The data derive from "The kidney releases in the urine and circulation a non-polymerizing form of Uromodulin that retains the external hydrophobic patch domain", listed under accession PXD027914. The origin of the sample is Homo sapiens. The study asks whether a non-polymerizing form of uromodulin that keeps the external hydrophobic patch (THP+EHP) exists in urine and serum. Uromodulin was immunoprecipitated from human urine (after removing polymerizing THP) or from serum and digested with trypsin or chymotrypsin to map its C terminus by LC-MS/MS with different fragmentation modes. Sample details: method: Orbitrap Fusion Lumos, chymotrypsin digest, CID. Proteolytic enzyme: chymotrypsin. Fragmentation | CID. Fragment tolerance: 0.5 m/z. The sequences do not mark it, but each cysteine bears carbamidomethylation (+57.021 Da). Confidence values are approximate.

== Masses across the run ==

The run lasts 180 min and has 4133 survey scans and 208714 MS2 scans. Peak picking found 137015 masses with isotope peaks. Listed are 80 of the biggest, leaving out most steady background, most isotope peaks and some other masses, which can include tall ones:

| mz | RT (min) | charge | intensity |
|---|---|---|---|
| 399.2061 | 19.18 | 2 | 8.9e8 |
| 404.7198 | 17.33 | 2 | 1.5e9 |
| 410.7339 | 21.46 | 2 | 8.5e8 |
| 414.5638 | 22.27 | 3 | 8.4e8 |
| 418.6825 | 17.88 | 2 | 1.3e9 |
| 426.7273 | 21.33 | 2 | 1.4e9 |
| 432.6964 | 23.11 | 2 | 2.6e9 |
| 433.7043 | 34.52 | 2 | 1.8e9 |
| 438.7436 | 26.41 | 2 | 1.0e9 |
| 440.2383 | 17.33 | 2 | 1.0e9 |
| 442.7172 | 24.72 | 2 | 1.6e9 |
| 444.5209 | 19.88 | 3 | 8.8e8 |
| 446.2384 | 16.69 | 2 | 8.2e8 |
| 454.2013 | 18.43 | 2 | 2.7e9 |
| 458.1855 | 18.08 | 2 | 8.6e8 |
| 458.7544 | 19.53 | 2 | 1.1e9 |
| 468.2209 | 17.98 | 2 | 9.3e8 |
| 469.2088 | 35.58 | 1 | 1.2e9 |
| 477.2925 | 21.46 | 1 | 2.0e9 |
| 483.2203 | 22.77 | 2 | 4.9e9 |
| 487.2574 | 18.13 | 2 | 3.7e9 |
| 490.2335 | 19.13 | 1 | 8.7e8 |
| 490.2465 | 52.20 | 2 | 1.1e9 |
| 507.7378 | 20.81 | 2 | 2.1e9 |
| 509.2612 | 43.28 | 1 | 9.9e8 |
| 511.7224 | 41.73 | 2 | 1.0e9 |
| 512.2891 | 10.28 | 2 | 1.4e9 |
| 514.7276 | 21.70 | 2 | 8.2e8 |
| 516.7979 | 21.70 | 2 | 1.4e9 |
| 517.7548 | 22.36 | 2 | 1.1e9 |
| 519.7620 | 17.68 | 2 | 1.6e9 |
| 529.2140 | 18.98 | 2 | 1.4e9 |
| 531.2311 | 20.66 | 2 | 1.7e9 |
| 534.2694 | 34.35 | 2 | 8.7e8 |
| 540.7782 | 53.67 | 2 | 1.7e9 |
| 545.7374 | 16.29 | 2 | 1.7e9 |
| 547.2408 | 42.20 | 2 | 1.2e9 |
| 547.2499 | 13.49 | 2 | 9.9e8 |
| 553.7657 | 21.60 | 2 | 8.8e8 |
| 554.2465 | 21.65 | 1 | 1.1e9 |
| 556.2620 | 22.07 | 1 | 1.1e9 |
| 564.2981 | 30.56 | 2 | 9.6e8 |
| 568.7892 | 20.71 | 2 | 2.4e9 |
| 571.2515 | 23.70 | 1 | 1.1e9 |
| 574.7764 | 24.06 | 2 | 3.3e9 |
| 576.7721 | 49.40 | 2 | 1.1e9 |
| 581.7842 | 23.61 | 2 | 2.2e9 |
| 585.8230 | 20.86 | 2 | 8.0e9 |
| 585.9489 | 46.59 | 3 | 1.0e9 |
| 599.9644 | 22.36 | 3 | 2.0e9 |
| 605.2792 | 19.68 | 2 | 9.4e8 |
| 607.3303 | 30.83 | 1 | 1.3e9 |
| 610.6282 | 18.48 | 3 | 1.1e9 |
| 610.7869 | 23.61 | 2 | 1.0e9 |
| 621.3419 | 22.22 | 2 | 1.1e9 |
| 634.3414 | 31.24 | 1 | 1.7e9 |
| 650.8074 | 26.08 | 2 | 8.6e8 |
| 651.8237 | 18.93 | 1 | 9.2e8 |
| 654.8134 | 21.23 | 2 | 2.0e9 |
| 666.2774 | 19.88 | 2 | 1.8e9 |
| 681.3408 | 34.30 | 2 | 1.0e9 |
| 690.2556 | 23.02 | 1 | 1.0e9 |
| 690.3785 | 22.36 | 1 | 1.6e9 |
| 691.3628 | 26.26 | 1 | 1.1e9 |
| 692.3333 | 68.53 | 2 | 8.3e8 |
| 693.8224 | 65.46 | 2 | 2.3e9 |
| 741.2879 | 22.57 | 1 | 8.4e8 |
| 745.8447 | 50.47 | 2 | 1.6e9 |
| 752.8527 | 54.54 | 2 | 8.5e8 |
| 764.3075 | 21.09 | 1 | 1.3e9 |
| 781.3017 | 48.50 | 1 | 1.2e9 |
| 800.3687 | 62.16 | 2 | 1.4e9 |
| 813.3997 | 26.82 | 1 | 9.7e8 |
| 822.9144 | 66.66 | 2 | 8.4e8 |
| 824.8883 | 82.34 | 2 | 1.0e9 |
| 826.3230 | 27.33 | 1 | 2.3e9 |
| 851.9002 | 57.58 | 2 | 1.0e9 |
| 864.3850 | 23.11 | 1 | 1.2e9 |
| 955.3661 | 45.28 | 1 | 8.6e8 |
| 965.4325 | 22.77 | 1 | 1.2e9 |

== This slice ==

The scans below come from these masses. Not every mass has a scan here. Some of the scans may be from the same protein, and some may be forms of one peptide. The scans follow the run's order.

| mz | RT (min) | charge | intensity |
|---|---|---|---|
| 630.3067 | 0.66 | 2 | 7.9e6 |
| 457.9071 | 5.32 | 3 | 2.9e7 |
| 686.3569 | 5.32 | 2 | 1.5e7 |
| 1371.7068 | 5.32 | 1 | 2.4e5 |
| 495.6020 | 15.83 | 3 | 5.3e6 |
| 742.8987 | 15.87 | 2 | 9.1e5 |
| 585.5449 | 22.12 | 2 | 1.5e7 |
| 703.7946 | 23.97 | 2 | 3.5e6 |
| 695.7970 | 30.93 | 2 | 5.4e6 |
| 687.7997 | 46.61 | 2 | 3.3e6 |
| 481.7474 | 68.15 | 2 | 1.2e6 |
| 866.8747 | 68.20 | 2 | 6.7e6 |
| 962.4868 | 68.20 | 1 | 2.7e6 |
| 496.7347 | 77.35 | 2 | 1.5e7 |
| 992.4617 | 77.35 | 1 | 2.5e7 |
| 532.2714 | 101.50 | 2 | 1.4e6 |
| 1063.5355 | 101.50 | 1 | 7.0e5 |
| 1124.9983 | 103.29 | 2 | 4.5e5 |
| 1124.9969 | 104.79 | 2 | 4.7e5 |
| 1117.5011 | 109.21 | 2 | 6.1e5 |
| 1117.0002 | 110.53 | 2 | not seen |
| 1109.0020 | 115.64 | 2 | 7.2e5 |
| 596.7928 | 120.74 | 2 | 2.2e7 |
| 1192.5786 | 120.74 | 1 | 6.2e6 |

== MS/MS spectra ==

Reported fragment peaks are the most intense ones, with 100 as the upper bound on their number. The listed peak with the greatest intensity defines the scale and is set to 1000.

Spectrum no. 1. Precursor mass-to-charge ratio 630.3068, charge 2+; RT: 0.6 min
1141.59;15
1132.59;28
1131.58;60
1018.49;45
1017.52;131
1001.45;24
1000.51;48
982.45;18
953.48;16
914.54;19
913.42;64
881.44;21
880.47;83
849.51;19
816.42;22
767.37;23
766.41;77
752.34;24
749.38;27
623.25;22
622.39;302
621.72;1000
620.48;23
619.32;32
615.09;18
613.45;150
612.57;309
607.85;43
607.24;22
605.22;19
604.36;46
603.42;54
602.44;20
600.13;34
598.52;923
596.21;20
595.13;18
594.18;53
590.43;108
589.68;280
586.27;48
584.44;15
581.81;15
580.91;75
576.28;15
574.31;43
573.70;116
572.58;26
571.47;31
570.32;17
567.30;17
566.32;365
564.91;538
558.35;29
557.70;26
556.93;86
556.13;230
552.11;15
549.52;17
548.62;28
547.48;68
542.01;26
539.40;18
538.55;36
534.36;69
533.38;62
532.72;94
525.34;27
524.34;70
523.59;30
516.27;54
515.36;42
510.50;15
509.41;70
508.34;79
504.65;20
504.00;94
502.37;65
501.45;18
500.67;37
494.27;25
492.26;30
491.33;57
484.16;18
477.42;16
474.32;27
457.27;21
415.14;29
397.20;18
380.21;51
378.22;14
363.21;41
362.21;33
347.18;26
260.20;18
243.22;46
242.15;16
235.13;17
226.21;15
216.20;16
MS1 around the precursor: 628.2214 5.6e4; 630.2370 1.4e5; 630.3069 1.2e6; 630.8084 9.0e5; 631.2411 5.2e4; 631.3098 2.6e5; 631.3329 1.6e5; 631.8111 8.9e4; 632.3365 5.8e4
Peptide call: KNHKEEM[Oxidation]SQL [high]
Assignments:
- 621.72: prec-H2O^2
- 564.91: b9^2
- 566.32: y9^2
- 1017.52: y8
- 880.47: y7
- 508.34: b4
- 766.41: b6
- 913.42: b7
- 1131.58: y9
- 491.33: b4-NH3
- 380.21: b3
- 243.22: b2
- 1018.49: y8 iso1
- 363.21: b3-NH3
- 362.21: b3-H2O
- 619.32: b5-H2O
- 1132.59: y9 iso1
- 749.38: b6-NH3
- 347.18: y3
- 494.27: y4
- 752.34: y6
- 767.37: b6 iso1
- 881.44: y7 iso1
- 914.54: b7 iso1
- 260.20: y2

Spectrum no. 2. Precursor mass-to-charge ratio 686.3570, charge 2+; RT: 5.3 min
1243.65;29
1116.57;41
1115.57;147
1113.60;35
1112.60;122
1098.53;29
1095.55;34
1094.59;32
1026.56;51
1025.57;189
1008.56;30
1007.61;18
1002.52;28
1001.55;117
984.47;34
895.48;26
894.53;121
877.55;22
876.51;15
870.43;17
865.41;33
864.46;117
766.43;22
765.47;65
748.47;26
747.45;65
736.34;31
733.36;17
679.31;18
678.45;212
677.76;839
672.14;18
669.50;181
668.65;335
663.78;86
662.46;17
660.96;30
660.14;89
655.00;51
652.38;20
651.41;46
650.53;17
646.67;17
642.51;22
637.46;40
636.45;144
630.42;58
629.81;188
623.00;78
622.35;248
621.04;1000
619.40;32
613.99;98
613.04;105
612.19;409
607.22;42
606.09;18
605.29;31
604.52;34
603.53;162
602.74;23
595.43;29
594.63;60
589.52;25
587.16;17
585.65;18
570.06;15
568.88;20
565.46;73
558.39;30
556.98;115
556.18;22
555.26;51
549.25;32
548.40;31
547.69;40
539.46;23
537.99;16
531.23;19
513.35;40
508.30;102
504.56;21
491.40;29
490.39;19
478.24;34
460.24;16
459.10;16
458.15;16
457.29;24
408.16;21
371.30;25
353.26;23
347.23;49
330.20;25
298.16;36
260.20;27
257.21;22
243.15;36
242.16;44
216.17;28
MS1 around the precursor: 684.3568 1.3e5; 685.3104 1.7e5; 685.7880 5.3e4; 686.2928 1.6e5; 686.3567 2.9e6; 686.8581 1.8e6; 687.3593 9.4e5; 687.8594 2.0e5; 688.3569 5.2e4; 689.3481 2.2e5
Against scan 1, the neutral mass is about 112.10 Da heavier. Shared peaks include that scan's y2 and y3. Shifted by that mass, divided by the ion's charge: that scan's b7 to 1025.57 (b8 here), b9^2 to 621.04 (b10^2 here), y6 to 864.46 (y7 here), y9 to 1243.65 (y10 here), y9^2 to 622.35 (y10^2 here).
Peptide call: KKNHKEEMSQL [high]
Assignments:
- 621.04: b10^2
- 677.76: prec-H2O^2
- 622.35: y10^2
- 1025.57: b8
- 1115.57: y9
- 636.45: b5
- 1112.60: b9
- 894.53: b7
- 864.46: y7
- 1001.55: y8
- 556.98: b9^2
- 508.30: b4
- 765.47: b6
- 747.45: b6-H2O
- 1026.56: b8 iso1
- 347.23: y3
- 242.16: y2-H2O
- 607.22: y5
- 1116.57: y9 iso1
- 637.46: b5 iso1
- 1113.60: b9 iso1
- 984.47: y8-NH3
- 478.24: y4
- 1095.55: b9-NH3
- 865.41: y7 iso1
- 619.40: b5-NH3
- 1094.59: b9-H2O
- 736.34: y6
- 1008.56: b8-NH3
- 491.40: b4-NH3
- 1243.65: y10
- 1098.53: y9-NH3
- 1002.52: y8 iso1
- 260.20: y2
- 895.48: b7 iso1
- 371.30: b3
- 330.20: y3-NH3
- 353.26: b3-H2O
- 877.55: b7-NH3
- 766.43: b6 iso1
- 257.21: b2
- 876.51: b7-H2O

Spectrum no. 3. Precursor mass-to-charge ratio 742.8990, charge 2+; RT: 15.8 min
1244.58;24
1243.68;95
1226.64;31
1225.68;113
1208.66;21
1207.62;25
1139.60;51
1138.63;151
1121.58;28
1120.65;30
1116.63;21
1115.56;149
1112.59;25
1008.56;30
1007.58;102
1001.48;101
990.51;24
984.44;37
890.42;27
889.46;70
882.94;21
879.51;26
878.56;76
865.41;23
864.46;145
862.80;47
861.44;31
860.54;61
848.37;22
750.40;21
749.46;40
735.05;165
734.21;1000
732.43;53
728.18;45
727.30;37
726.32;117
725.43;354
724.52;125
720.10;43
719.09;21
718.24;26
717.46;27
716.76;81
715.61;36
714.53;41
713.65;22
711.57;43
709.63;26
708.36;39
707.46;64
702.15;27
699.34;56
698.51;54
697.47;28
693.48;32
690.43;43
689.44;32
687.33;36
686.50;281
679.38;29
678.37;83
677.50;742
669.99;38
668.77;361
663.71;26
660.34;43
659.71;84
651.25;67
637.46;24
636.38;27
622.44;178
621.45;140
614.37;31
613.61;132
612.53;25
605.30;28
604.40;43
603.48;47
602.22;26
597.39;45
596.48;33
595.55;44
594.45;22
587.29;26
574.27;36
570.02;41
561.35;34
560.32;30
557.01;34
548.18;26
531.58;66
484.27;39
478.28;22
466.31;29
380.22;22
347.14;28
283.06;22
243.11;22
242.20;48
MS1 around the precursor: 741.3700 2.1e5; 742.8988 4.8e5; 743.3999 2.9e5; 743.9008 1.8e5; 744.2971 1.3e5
Relative to scan 2, the neutral mass is about 113.08 Da heavier. Recurring here: that scan's y3, y4, y7, y8, y9, y10 and y10^2. Shifted by that mass: scan 2's b3 to 484.27 (b4 here), b4 to 621.45 (b5 here), b5 to 749.46 (b6 here), b6 to 878.56 (b7 here), b7 to 1007.58 (b8 here).
Peptide call: LKKNHKEEMSQL [high]
Assignments:
- 734.21: prec-H2O^2
- 677.50: b11^2 or y11-H2O^2
- 686.50: y11^2
- 622.44: y10^2
- 1138.63: b9
- 1115.56: y9
- 864.46: y7
- 621.45: b5
- 613.61: b10^2 or y10-H2O^2
- 1225.68: b10
- 1007.58: b8
- 1001.48: y8
- 1243.68: y10
- 878.56: b7
- 860.54: b7-H2O
- 1139.60: b9 iso1
- 603.48: b5-H2O
- 749.46: b6
- 484.27: b4
- 984.44: y8-NH3
- 1008.56: b8 iso1
- 1120.65: b9-H2O
- 466.31: b4-H2O
- 347.14: y3
- 879.51: b7 iso1
- 1207.62: b10-H2O
- 1244.58: y10 iso1
- 865.41: y7 iso1
- 478.28: y4
- 1116.63: y9 iso1
- 750.40: b6 iso1

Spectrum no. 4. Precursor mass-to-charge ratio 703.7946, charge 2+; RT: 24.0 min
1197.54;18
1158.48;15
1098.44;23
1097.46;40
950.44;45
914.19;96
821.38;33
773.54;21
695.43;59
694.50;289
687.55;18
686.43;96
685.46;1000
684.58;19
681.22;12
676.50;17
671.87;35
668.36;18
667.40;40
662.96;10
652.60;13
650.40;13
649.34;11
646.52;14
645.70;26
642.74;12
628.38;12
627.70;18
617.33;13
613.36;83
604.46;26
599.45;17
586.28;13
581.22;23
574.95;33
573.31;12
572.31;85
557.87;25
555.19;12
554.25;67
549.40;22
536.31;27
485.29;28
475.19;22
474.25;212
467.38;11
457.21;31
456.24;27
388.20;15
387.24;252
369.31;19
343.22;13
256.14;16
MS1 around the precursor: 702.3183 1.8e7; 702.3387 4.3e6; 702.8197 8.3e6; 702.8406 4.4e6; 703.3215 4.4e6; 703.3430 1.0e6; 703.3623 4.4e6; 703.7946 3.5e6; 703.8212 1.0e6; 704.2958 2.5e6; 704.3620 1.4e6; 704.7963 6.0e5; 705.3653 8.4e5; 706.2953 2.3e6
Peptide call: TM[Oxidation]EKSDLEM[Oxidation]QY [high]
Assignments:
- 694.50: prec-H2O^2
- 613.36: b10^2
- 950.44: b8
- 1097.46: b9
- 821.38: b7
- 457.21: y3
- 1098.44: b9 iso1
- 549.40: b9^2

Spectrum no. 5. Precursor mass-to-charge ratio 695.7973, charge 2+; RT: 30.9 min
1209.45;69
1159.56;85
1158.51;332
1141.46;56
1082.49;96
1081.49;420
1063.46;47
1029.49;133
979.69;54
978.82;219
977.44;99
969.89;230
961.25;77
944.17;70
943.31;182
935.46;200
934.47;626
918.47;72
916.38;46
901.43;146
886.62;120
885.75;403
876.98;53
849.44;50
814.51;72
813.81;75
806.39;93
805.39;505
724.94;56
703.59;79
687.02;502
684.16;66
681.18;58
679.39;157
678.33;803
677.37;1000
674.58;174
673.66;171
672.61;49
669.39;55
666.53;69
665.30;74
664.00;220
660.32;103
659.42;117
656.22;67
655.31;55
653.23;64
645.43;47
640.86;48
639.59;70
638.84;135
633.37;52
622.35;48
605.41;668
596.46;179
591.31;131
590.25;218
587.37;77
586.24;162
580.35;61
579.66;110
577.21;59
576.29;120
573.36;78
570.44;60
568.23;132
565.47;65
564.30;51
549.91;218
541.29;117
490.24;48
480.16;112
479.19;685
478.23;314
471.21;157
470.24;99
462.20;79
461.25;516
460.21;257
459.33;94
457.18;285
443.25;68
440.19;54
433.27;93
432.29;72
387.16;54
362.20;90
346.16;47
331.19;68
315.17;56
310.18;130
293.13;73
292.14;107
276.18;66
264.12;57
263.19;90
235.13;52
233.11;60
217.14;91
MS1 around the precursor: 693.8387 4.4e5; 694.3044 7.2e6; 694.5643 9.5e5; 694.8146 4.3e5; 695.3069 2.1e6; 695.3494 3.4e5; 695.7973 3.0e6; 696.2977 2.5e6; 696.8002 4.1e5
Against scan 4, this peptide measures about 15.99 Da lighter. Shared peaks include that scan's y3. Moved by the same mass, divided by the ion's charge: that scan's b7 to 805.39, b8 to 934.47, b9 to 1081.49, b9^2 to 541.29, b10^2 to 605.41.
Peptide call: TMEKSDLEM[Oxidation]QY [high]
Assignments:
- 605.41: b10^2
- 934.47: b8
- 805.39: b7
- 687.02: prec-H2O^2
- 1081.49: b9
- 1158.51: y9
- 457.18: y3
- 935.46: b8 iso1
- 586.24: y4
- 901.43: y7
- 1029.49: y8
- 568.23: y4-H2O
- 310.18: y2
- 541.29: b9^2
- 292.14: y2-H2O
- 1082.49: b9 iso1
- 806.39: b7 iso1
- 362.20: b3
- 1159.56: y9 iso1
- 587.37: y4 iso1
- 1209.45: b10
- 233.11: b2
- 1141.46: y9-NH3
- 440.19: y3-NH3
- 490.24: b4
- 1063.46: b9-H2O
- 645.43: y10^2
- 916.38: b8-H2O

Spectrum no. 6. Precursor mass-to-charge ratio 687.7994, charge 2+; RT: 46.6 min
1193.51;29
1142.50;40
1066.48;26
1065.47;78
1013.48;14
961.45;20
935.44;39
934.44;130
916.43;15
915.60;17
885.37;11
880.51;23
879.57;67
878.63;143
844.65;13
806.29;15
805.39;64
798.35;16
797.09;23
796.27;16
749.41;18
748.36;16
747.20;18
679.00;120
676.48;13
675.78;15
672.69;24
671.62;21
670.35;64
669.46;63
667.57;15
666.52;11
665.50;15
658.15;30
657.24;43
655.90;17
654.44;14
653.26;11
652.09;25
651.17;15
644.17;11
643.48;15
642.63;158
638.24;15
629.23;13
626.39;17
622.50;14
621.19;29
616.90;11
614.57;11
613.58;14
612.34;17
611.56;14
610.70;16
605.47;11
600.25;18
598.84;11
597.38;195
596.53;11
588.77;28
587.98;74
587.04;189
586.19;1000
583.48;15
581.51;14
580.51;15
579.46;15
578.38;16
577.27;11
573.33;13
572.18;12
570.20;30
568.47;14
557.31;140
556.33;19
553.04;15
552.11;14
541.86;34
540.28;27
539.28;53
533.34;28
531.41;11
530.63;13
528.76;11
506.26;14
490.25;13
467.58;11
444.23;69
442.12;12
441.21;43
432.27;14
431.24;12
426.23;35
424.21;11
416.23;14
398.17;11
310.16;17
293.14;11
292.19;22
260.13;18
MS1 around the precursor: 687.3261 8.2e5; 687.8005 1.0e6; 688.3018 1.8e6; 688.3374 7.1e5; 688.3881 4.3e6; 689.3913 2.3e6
Compared with scan 5, the neutral mass is about 16.00 Da lighter. The peaks in common include that scan's b7 and b8. Moved by the same mass, divided by the ion's charge: that scan's b9 to 1065.47, b10 to 1193.51, b10^2 to 597.38, y3 to 441.21, y4 to 570.20.
Peptide call: TMEKSDLEMQY [high]
Assignments:
- 597.38: b10^2
- 934.44: b8
- 679.00: prec-H2O^2
- 1065.47: b9
- 805.39: b7
- 441.21: y3
- 1142.50: y9
- 935.44: b8 iso1
- 570.20: y4
- 1193.51: b10
- 1066.48: b9 iso1
- 292.19: y2-H2O
- 806.29: b7 iso1
- 442.12: y3 iso1

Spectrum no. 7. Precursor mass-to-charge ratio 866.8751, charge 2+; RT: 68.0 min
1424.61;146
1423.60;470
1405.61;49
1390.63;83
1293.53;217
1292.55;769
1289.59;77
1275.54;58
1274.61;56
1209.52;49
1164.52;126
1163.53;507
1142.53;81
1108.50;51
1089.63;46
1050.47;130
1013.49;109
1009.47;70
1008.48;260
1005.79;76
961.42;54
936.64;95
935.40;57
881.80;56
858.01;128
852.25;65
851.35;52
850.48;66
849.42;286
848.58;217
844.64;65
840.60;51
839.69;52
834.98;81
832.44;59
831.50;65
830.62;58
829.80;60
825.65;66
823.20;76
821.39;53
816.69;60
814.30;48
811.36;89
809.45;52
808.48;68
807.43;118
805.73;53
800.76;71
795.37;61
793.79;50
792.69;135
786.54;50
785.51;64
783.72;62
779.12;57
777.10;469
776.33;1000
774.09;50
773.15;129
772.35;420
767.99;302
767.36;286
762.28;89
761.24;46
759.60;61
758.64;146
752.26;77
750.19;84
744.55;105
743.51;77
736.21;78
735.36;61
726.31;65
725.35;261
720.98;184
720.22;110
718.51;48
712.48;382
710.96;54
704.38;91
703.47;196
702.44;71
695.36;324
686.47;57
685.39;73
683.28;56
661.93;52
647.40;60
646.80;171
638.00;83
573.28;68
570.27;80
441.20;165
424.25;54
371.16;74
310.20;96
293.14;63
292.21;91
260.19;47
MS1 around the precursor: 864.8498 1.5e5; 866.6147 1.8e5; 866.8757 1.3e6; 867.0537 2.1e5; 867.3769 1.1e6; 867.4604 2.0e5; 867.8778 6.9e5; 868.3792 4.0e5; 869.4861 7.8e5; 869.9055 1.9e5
Relative to scan 4, the neutral mass is about 326.16 Da heavier. Moved by the same mass, divided by the ion's charge: scan 4's b9 to 1423.60 (b12 here), b9^2 to 712.48 (b12^2 here), b10^2 to 776.33 (b13^2 here).
Peptide call: DNLTM[Oxidation]EKSDLEMQY [high]
Assignments:
- 776.33: b13^2
- 1292.55: b11
- 1163.53: b10
- 1423.60: b12
- 712.48: b12^2
- 1293.53: b11 iso1
- 646.80: b11^2
- 441.20: y3
- 1424.61: b12 iso1
- 1050.47: b9
- 858.01: prec-H2O^2
- 1164.52: b10 iso1
- 720.22: b6
- 1013.49: y8
- 310.20: y2
- 292.21: y2-H2O
- 1390.63: y11
- 1142.53: y9
- 570.27: y4
- 1289.59: y10
- 573.28: b5-H2O
- 1275.54: b11-NH3
- 935.40: b8
- 683.28: y5
- 1274.61: b11-H2O
- 424.25: y3-NH3
- 1405.61: b12-H2O

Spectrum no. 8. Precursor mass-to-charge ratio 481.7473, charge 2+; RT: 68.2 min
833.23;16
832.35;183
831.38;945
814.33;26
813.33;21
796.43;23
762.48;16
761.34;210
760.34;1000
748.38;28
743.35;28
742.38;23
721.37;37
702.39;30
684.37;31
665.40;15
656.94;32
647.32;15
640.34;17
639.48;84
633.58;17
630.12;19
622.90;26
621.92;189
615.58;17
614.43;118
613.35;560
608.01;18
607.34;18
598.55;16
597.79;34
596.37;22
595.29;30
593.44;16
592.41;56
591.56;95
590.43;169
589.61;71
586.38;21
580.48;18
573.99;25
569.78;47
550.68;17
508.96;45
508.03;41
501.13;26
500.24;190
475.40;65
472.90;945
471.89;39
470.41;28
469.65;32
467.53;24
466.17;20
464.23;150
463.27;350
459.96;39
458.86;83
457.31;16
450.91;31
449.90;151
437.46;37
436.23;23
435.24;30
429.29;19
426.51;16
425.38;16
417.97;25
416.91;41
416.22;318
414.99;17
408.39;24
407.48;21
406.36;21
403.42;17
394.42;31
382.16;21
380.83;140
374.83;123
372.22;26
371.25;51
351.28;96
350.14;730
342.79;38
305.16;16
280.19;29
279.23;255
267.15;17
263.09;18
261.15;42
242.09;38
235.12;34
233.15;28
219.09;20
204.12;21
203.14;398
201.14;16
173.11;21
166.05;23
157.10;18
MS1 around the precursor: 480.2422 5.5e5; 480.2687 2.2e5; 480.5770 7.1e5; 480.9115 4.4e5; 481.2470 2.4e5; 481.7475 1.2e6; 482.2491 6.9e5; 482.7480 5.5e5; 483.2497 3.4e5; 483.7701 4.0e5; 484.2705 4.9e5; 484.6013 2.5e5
Peptide call: LQEELM[Oxidation]AL [high]
Assignments:
- 760.34: b6
- 472.90: prec-H2O^2
- 831.38: b7
- 350.14: y3
- 613.35: b5
- 203.14: y2
- 463.27: y4
- 761.34: b6 iso1
- 500.24: b4
- 464.23: y4 iso1
- 614.43: b5 iso1
- 351.28: y3 iso1
- 371.25: b3
- 242.09: b2
- 721.37: y6
- 595.29: b5-H2O
- 743.35: b6-NH3
- 501.13: b4 iso1
- 814.33: b7-NH3
- 742.38: b6-H2O
- 813.33: b7-H2O

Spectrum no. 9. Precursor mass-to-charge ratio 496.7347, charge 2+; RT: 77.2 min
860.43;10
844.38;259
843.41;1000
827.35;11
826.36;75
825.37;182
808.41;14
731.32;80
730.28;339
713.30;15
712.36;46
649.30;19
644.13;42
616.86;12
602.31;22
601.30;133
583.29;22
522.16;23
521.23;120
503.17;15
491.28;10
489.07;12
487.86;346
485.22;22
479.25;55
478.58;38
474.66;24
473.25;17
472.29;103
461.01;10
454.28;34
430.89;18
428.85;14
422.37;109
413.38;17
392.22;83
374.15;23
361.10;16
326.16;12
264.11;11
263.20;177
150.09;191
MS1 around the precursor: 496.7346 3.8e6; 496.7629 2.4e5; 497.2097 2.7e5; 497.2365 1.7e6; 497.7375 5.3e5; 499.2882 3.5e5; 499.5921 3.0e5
Peptide call: ETLQEELM [high]
Assignments:
- 843.41: b7
- 487.86: prec-H2O^2
- 730.28: b6
- 844.38: b7 iso1
- 150.09: y1
- 825.37: b7-H2O
- 263.20: y2
- 601.30: b5
- 521.23: y4
- 472.29: b4
- 392.22: y3
- 731.32: b6 iso1
- 712.36: b6-H2O
- 454.28: b4-H2O
- 374.15: y3-H2O
- 522.16: y4 iso1
- 583.29: b5-H2O
- 602.31: b5 iso1
- 473.25: b4 iso1

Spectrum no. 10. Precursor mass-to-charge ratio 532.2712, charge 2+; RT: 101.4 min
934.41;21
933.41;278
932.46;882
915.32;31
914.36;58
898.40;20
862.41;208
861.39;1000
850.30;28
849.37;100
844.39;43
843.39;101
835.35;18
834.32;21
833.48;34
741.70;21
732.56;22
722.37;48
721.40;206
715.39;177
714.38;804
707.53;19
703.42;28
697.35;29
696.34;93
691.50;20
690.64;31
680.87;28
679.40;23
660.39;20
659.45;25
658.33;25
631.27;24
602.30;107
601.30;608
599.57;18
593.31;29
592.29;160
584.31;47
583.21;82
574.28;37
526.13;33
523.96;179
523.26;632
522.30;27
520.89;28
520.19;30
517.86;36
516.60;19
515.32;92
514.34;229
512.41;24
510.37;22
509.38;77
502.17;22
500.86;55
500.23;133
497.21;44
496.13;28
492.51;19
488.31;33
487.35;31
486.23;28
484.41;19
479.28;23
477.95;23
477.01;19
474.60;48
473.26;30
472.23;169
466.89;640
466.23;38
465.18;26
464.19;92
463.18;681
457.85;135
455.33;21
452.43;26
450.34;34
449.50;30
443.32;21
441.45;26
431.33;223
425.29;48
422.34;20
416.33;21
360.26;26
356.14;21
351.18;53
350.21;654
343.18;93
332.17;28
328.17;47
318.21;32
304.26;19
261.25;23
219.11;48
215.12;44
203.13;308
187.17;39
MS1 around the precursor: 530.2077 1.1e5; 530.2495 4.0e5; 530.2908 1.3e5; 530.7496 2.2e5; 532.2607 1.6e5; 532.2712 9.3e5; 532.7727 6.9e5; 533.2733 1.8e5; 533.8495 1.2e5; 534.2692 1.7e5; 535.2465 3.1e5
Relative to scan 8, the neutral mass is about 101.05 Da heavier. Recurring here: that scan's y2, y3, y4 and y6. Shifted by that mass: that scan's b2 to 343.18 (b3 here), b3 to 472.23 (b4 here), b4 to 601.30 (b5 here), b5 to 714.38 (b6 here), b6 to 861.39 (b7 here).
Peptide call: TLQEELM[Oxidation]AL [high]
Assignments:
- 861.39: b7
- 932.46: b8
- 714.38: b6
- 463.18: y4
- 350.21: y3
- 523.26: prec-H2O^2
- 601.30: b5
- 203.13: y2
- 933.41: b8 iso1
- 862.41: b7 iso1
- 721.40: y6
- 715.39: b6 iso1
- 472.23: b4
- 592.29: y5
- 602.30: b5 iso1
- 843.39: b7-H2O
- 849.37: y7
- 343.18: b3
- 696.34: b6-H2O
- 464.19: y4 iso1
- 583.21: b5-H2O
- 914.36: b8-H2O
- 351.18: y3 iso1
- 722.37: y6 iso1
- 215.12: b2
- 187.17: a2
- 574.28: y5-H2O
- 473.26: b4 iso1
- 593.31: y5 iso1
- 850.30: y7 iso1
- 332.17: y3-H2O
- 703.42: y6-H2O

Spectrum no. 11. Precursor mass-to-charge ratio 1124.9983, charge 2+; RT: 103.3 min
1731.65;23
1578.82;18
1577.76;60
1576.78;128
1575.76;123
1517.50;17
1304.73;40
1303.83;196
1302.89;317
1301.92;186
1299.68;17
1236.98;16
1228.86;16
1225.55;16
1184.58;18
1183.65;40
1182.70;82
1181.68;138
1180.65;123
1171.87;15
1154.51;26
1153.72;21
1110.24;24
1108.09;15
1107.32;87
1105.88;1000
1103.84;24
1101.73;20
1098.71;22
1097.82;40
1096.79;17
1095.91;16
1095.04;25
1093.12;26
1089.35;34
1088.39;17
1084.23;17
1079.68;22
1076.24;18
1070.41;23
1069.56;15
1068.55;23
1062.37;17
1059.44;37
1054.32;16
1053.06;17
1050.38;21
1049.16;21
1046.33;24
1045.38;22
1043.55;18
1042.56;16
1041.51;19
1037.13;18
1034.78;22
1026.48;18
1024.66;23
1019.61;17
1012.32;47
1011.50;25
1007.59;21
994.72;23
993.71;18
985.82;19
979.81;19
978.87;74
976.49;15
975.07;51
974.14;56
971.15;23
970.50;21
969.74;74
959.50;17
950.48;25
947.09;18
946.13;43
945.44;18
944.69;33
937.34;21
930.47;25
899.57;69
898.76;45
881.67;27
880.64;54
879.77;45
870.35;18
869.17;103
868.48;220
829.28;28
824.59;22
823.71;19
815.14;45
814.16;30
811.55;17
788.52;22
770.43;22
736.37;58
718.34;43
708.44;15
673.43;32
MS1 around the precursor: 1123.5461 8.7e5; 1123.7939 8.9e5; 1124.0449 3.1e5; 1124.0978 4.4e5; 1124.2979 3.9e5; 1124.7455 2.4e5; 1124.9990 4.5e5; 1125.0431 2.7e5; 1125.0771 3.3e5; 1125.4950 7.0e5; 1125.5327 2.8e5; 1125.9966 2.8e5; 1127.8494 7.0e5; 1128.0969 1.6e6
Peptide call: TM[Oxidation]EKSDLEM[Oxidation]QYETLQEEL [fairly high]
Assignments:
- 950.48: b8
- 1731.65: b14
- 1024.66: y8

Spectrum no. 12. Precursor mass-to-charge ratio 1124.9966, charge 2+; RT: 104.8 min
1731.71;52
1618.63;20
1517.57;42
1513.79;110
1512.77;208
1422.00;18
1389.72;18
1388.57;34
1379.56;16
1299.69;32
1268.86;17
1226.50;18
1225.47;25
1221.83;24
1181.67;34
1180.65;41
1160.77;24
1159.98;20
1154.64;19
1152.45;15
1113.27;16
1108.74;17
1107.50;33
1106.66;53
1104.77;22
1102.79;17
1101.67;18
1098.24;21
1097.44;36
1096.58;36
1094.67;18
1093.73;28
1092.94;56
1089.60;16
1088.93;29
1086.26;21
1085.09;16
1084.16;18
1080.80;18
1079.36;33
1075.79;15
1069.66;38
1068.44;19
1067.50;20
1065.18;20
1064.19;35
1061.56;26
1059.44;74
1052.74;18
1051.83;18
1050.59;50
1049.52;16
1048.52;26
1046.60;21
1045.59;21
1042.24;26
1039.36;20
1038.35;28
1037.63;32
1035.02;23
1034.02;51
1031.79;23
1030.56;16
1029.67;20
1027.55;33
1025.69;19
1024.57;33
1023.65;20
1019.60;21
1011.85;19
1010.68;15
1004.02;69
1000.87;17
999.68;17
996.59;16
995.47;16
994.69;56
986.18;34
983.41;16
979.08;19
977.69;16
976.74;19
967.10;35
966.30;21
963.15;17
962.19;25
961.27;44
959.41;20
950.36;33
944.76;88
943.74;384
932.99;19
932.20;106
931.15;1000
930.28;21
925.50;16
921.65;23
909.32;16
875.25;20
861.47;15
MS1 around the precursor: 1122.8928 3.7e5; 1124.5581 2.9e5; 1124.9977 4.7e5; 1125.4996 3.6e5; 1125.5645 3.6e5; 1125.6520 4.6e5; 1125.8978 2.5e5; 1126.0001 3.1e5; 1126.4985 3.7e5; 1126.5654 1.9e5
Same precursor as scan 11, but 2 min later. The peaks in common include that scan's b8, b14 and y8.
Peptide call: TM[Oxidation]EKSDLEM[Oxidation]QYETLQEEL [fairly high]
Assignments:
- 1731.71: b14
- 1517.57: b12
- 1097.44: b9
- 1388.57: b11
- 1079.36: b9-H2O
- 1024.57: y8
- 950.36: b8
- 1299.69: y10
- 1225.47: b10
- 1025.69: y8 iso1
- 1389.72: b11 iso1
- 1226.50: b10 iso1

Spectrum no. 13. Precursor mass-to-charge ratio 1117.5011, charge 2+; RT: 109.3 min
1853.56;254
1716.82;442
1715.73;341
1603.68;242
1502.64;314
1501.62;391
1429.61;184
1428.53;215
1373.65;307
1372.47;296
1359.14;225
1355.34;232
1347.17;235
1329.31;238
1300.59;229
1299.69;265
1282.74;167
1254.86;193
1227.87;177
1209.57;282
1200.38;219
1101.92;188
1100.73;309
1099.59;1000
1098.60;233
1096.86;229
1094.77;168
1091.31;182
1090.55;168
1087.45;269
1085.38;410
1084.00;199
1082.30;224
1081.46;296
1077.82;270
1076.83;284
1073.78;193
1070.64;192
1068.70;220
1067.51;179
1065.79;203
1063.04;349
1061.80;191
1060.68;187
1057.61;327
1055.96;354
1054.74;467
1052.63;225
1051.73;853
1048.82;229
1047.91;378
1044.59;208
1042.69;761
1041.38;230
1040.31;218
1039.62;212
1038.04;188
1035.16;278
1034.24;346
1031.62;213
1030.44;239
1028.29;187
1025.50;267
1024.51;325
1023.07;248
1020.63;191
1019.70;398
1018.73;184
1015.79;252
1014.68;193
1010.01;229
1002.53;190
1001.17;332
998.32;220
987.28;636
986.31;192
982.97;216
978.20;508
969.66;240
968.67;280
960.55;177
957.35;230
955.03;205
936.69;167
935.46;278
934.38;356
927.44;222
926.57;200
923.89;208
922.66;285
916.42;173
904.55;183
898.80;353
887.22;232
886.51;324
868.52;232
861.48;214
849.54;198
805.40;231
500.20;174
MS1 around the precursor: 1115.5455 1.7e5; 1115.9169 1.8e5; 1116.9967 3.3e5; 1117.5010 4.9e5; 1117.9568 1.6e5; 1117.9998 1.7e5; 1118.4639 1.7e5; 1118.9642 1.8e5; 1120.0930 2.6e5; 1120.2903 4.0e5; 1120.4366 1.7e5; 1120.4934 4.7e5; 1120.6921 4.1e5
Peptide call: TMEKSDLEM[Oxidation]QYETLQEEL isolated at M+1 [high]
Assignments:
- 1051.73: b17^2
- 1716.82: b14 iso1
- 1501.62: b12
- 934.38: b8
- 1715.73: b14
- 1001.17: y16^2
- 1024.51: y8
- 1502.64: b12 iso1
- 1373.65: b11 iso1
- 1372.47: b11
- 1081.46: b9
- 1209.57: b10
- 1025.50: y8 iso1
- 1299.69: y10
- 805.40: b7
- 1300.59: y10 iso1
- 1082.30: b9 iso1
- 1428.53: y11
- 861.48: y7
- 1429.61: y11 iso1
- 500.20: y4-H2O
- 916.42: b8-H2O

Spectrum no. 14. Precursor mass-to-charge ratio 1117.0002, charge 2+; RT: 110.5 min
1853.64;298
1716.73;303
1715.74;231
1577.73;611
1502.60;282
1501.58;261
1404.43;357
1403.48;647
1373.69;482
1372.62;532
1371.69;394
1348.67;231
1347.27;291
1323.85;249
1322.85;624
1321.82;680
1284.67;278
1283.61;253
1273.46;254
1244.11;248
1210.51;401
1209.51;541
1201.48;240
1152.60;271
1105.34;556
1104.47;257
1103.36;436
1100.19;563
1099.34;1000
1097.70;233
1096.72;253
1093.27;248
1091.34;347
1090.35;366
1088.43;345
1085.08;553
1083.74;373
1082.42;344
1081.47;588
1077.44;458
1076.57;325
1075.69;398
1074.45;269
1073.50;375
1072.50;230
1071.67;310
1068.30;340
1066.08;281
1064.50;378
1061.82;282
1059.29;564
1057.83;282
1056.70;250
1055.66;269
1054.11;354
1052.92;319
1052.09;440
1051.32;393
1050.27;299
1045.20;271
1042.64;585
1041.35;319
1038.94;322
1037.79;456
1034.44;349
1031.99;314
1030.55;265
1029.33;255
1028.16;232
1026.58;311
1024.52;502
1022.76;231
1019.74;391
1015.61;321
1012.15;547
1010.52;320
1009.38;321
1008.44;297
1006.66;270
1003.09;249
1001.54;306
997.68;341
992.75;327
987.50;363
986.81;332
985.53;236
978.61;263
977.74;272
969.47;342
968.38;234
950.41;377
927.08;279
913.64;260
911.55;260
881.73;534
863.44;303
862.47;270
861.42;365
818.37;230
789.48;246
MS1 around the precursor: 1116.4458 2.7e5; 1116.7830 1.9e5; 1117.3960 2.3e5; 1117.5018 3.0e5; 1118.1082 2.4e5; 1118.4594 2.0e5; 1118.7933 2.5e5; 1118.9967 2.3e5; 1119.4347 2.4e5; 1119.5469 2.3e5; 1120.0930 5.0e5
Relative to scan 12, this peptide measures about 15.99 Da lighter. The peaks in common include that scan's b8 and y8. Moved by the same mass: scan 12's b9 to 1081.47, b10 to 1209.51, b11 to 1372.62, b12 to 1501.58, b14 to 1715.74.
Peptide call: TM[Oxidation]EKSDLEMQYETLQEEL [high]
Assignments:
- 1081.47: b9
- 1209.51: b10
- 1372.62: b11
- 1024.52: y8
- 1373.69: b11 iso1
- 1210.51: b10 iso1
- 950.41: b8
- 861.42: y7
- 1082.42: b9 iso1
- 1716.73: b14 iso1
- 1502.60: b12 iso1
- 1152.60: y9
- 1501.58: b12
- 1283.61: y10
- 1715.74: b14

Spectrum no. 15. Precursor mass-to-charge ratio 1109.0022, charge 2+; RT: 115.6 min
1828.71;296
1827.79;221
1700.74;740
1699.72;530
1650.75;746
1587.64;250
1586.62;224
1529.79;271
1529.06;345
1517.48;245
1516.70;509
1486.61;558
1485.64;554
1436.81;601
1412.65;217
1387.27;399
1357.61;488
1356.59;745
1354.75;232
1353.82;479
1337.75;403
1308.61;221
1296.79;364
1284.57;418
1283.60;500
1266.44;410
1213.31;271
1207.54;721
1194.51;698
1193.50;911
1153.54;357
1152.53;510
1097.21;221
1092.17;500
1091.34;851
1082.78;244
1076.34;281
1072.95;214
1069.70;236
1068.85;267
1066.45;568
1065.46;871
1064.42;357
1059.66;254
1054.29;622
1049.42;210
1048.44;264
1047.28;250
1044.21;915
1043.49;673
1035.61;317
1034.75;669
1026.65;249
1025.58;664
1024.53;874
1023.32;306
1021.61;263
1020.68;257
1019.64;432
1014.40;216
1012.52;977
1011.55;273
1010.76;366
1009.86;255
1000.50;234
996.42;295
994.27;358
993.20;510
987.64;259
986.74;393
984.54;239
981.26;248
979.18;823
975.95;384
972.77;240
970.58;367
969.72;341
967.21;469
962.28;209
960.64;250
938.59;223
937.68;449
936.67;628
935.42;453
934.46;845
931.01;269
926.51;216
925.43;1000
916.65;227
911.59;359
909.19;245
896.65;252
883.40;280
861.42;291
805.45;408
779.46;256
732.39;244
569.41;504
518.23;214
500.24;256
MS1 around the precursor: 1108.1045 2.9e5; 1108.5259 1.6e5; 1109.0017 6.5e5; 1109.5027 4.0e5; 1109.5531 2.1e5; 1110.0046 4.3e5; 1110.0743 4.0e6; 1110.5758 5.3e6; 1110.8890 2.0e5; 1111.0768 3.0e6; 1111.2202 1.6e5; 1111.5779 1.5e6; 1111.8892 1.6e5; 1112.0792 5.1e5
Compared with scan 14, the neutral mass is about 16.00 Da lighter. Recurring here: that scan's y7, y8, y9 and y10. Moved by the same mass: that scan's b8 to 934.46, b9 to 1065.46, b10 to 1193.50, b11 to 1356.59, b12 to 1485.64.
Peptide call: TMEKSDLEMQYETLQEEL [high]
Assignments:
- 1193.50: b10
- 1024.53: y8
- 1065.46: b9
- 934.46: b8
- 1356.59: b11
- 1194.51: b10 iso1
- 1025.58: y8 iso1
- 1066.45: b9 iso1
- 1486.61: b12 iso1
- 1485.64: b12
- 1699.72: b14
- 993.20: y16^2
- 1152.53: y9
- 1283.60: y10
- 1357.61: b11 iso1
- 935.42: b8 iso1
- 1284.57: y10 iso1
- 805.45: b7
- 1153.54: y9 iso1
- 1828.71: b15 iso1
- 861.42: y7
- 1048.44: b9-NH3
- 500.24: y4-H2O
- 1587.64: b13 iso1
- 732.39: y6
- 1586.62: b13
- 1827.79: b15
- 1412.65: y11
- 518.23: y4
- 1049.42: b9-NH3 iso1

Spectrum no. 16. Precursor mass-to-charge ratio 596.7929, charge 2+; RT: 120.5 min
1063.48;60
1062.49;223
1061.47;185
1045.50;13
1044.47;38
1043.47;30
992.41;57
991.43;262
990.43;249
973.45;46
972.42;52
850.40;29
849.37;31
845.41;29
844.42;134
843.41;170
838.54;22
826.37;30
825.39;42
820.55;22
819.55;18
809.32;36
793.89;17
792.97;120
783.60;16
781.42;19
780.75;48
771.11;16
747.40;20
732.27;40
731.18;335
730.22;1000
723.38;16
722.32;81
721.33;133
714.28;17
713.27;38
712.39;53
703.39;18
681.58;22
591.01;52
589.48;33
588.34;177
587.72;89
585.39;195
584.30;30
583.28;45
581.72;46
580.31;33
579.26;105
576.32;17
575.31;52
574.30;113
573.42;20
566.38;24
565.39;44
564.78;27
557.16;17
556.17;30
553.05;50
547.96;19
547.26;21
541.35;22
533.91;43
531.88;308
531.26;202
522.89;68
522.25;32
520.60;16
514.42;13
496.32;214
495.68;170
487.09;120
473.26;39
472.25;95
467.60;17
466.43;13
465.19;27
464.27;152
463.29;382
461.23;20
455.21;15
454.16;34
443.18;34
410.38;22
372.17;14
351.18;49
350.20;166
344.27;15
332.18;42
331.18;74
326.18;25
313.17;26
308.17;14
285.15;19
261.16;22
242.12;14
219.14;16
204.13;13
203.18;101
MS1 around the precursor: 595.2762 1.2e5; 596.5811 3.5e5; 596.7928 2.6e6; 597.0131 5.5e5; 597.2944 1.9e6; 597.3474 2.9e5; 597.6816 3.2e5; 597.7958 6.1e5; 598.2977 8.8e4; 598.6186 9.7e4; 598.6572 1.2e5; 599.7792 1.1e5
Compared with scan 10, this peptide measures about 129.04 Da heavier. The peaks in common include scan 10's y2, y3, y4, y6 and y7. Moved by the same mass: that scan's b3 to 472.25 (b4 here), b5 to 730.22 (b6 here), b6 to 843.41 (b7 here), b7 to 990.43 (b8 here), b8 to 1061.47 (b9 here).
Peptide call: ETLQEELM[Oxidation]AL [high]
Assignments:
- 730.22: b6
- 463.29: y4
- 731.18: b6 iso1
- 990.43: b8
- 1061.47: b9
- 843.41: b7
- 350.20: y3
- 464.27: y4 iso1
- 721.33: y6
- 574.30: y5-H2O
- 203.18: y2
- 472.25: b4
- 587.72: prec-H2O^2
- 722.32: y6 iso1
- 712.39: b6-H2O
- 575.31: y5-H2O iso1
- 972.42: b8-H2O
- 351.18: y3 iso1
- 583.28: b5-H2O
- 825.39: b7-H2O
- 473.26: b4 iso1
- 1044.47: b9-NH3
- 454.16: b4-H2O
- 849.37: y7
- 1043.47: b9-H2O
- 326.18: b3-H2O

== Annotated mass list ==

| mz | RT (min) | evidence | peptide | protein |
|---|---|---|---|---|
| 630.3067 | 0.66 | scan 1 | KNHKEEM[Oxidation]SQL | KRT9 (or a close relative), a contaminant |
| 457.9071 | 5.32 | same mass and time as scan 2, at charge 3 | KKNHKEEMSQL | KRT9 (or a close relative), a contaminant |
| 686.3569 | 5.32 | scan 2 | KKNHKEEMSQL | KRT9 (or a close relative), a contaminant |
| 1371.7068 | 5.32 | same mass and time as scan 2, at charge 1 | KKNHKEEMSQL | KRT9 (or a close relative), a contaminant |
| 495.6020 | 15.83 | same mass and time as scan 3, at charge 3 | LKKNHKEEMSQL | KRT9 (or a close relative), a contaminant |
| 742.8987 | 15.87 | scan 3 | LKKNHKEEMSQL | KRT9 (or a close relative), a contaminant |
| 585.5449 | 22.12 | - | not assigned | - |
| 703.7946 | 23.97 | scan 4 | TM[Oxidation]EKSDLEM[Oxidation]QY | KRT9 (or a close relative), a contaminant |
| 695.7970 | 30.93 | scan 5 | TMEKSDLEM[Oxidation]QY | KRT9 (or a close relative), a contaminant |
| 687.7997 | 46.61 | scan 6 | TMEKSDLEMQY | KRT9 (or a close relative), a contaminant |
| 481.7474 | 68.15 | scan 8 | LQEELM[Oxidation]AL | KRT9 (or a close relative), a contaminant |
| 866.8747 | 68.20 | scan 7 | DNLTM[Oxidation]EKSDLEMQY | KRT9 (or a close relative), a contaminant |
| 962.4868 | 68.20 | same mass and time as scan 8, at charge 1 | LQEELM[Oxidation]AL | KRT9 (or a close relative), a contaminant |
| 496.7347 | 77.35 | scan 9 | ETLQEELM | KRT9 (or a close relative), a contaminant |
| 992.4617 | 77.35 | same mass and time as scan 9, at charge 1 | ETLQEELM | KRT9 (or a close relative), a contaminant |
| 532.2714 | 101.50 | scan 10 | TLQEELM[Oxidation]AL | KRT9 (or a close relative), a contaminant |
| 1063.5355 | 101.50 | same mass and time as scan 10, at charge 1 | TLQEELM[Oxidation]AL | KRT9 (or a close relative), a contaminant |
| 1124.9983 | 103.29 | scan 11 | TM[Oxidation]EKSDLEM[Oxidation]QYETLQEEL | KRT9 (or a close relative), a contaminant |
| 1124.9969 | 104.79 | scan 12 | TM[Oxidation]EKSDLEM[Oxidation]QYETLQEEL | KRT9 (or a close relative), a contaminant |
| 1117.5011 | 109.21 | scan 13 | TMEKSDLEM[Oxidation]QYETLQEEL isolated at M+1 | KRT9 (or a close relative), a contaminant |
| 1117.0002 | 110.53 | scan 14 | TM[Oxidation]EKSDLEMQYETLQEEL | KRT9 (or a close relative), a contaminant |
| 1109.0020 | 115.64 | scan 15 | TMEKSDLEMQYETLQEEL | KRT9 (or a close relative), a contaminant |
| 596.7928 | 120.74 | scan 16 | ETLQEELM[Oxidation]AL | KRT9 (or a close relative), a contaminant |
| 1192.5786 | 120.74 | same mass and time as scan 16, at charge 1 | ETLQEELM[Oxidation]AL | KRT9 (or a close relative), a contaminant |

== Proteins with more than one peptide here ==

- Scans 1, 2, 3, 4, 5, 6, 7, 8, 9, 10, 11, 12, 13, 14, 15 and 16: 10 peptides of Keratin, type I cytoskeletal 9 (KRT9, P35527), a common contaminant. These scans cover residues 265-299 of its 623 residues.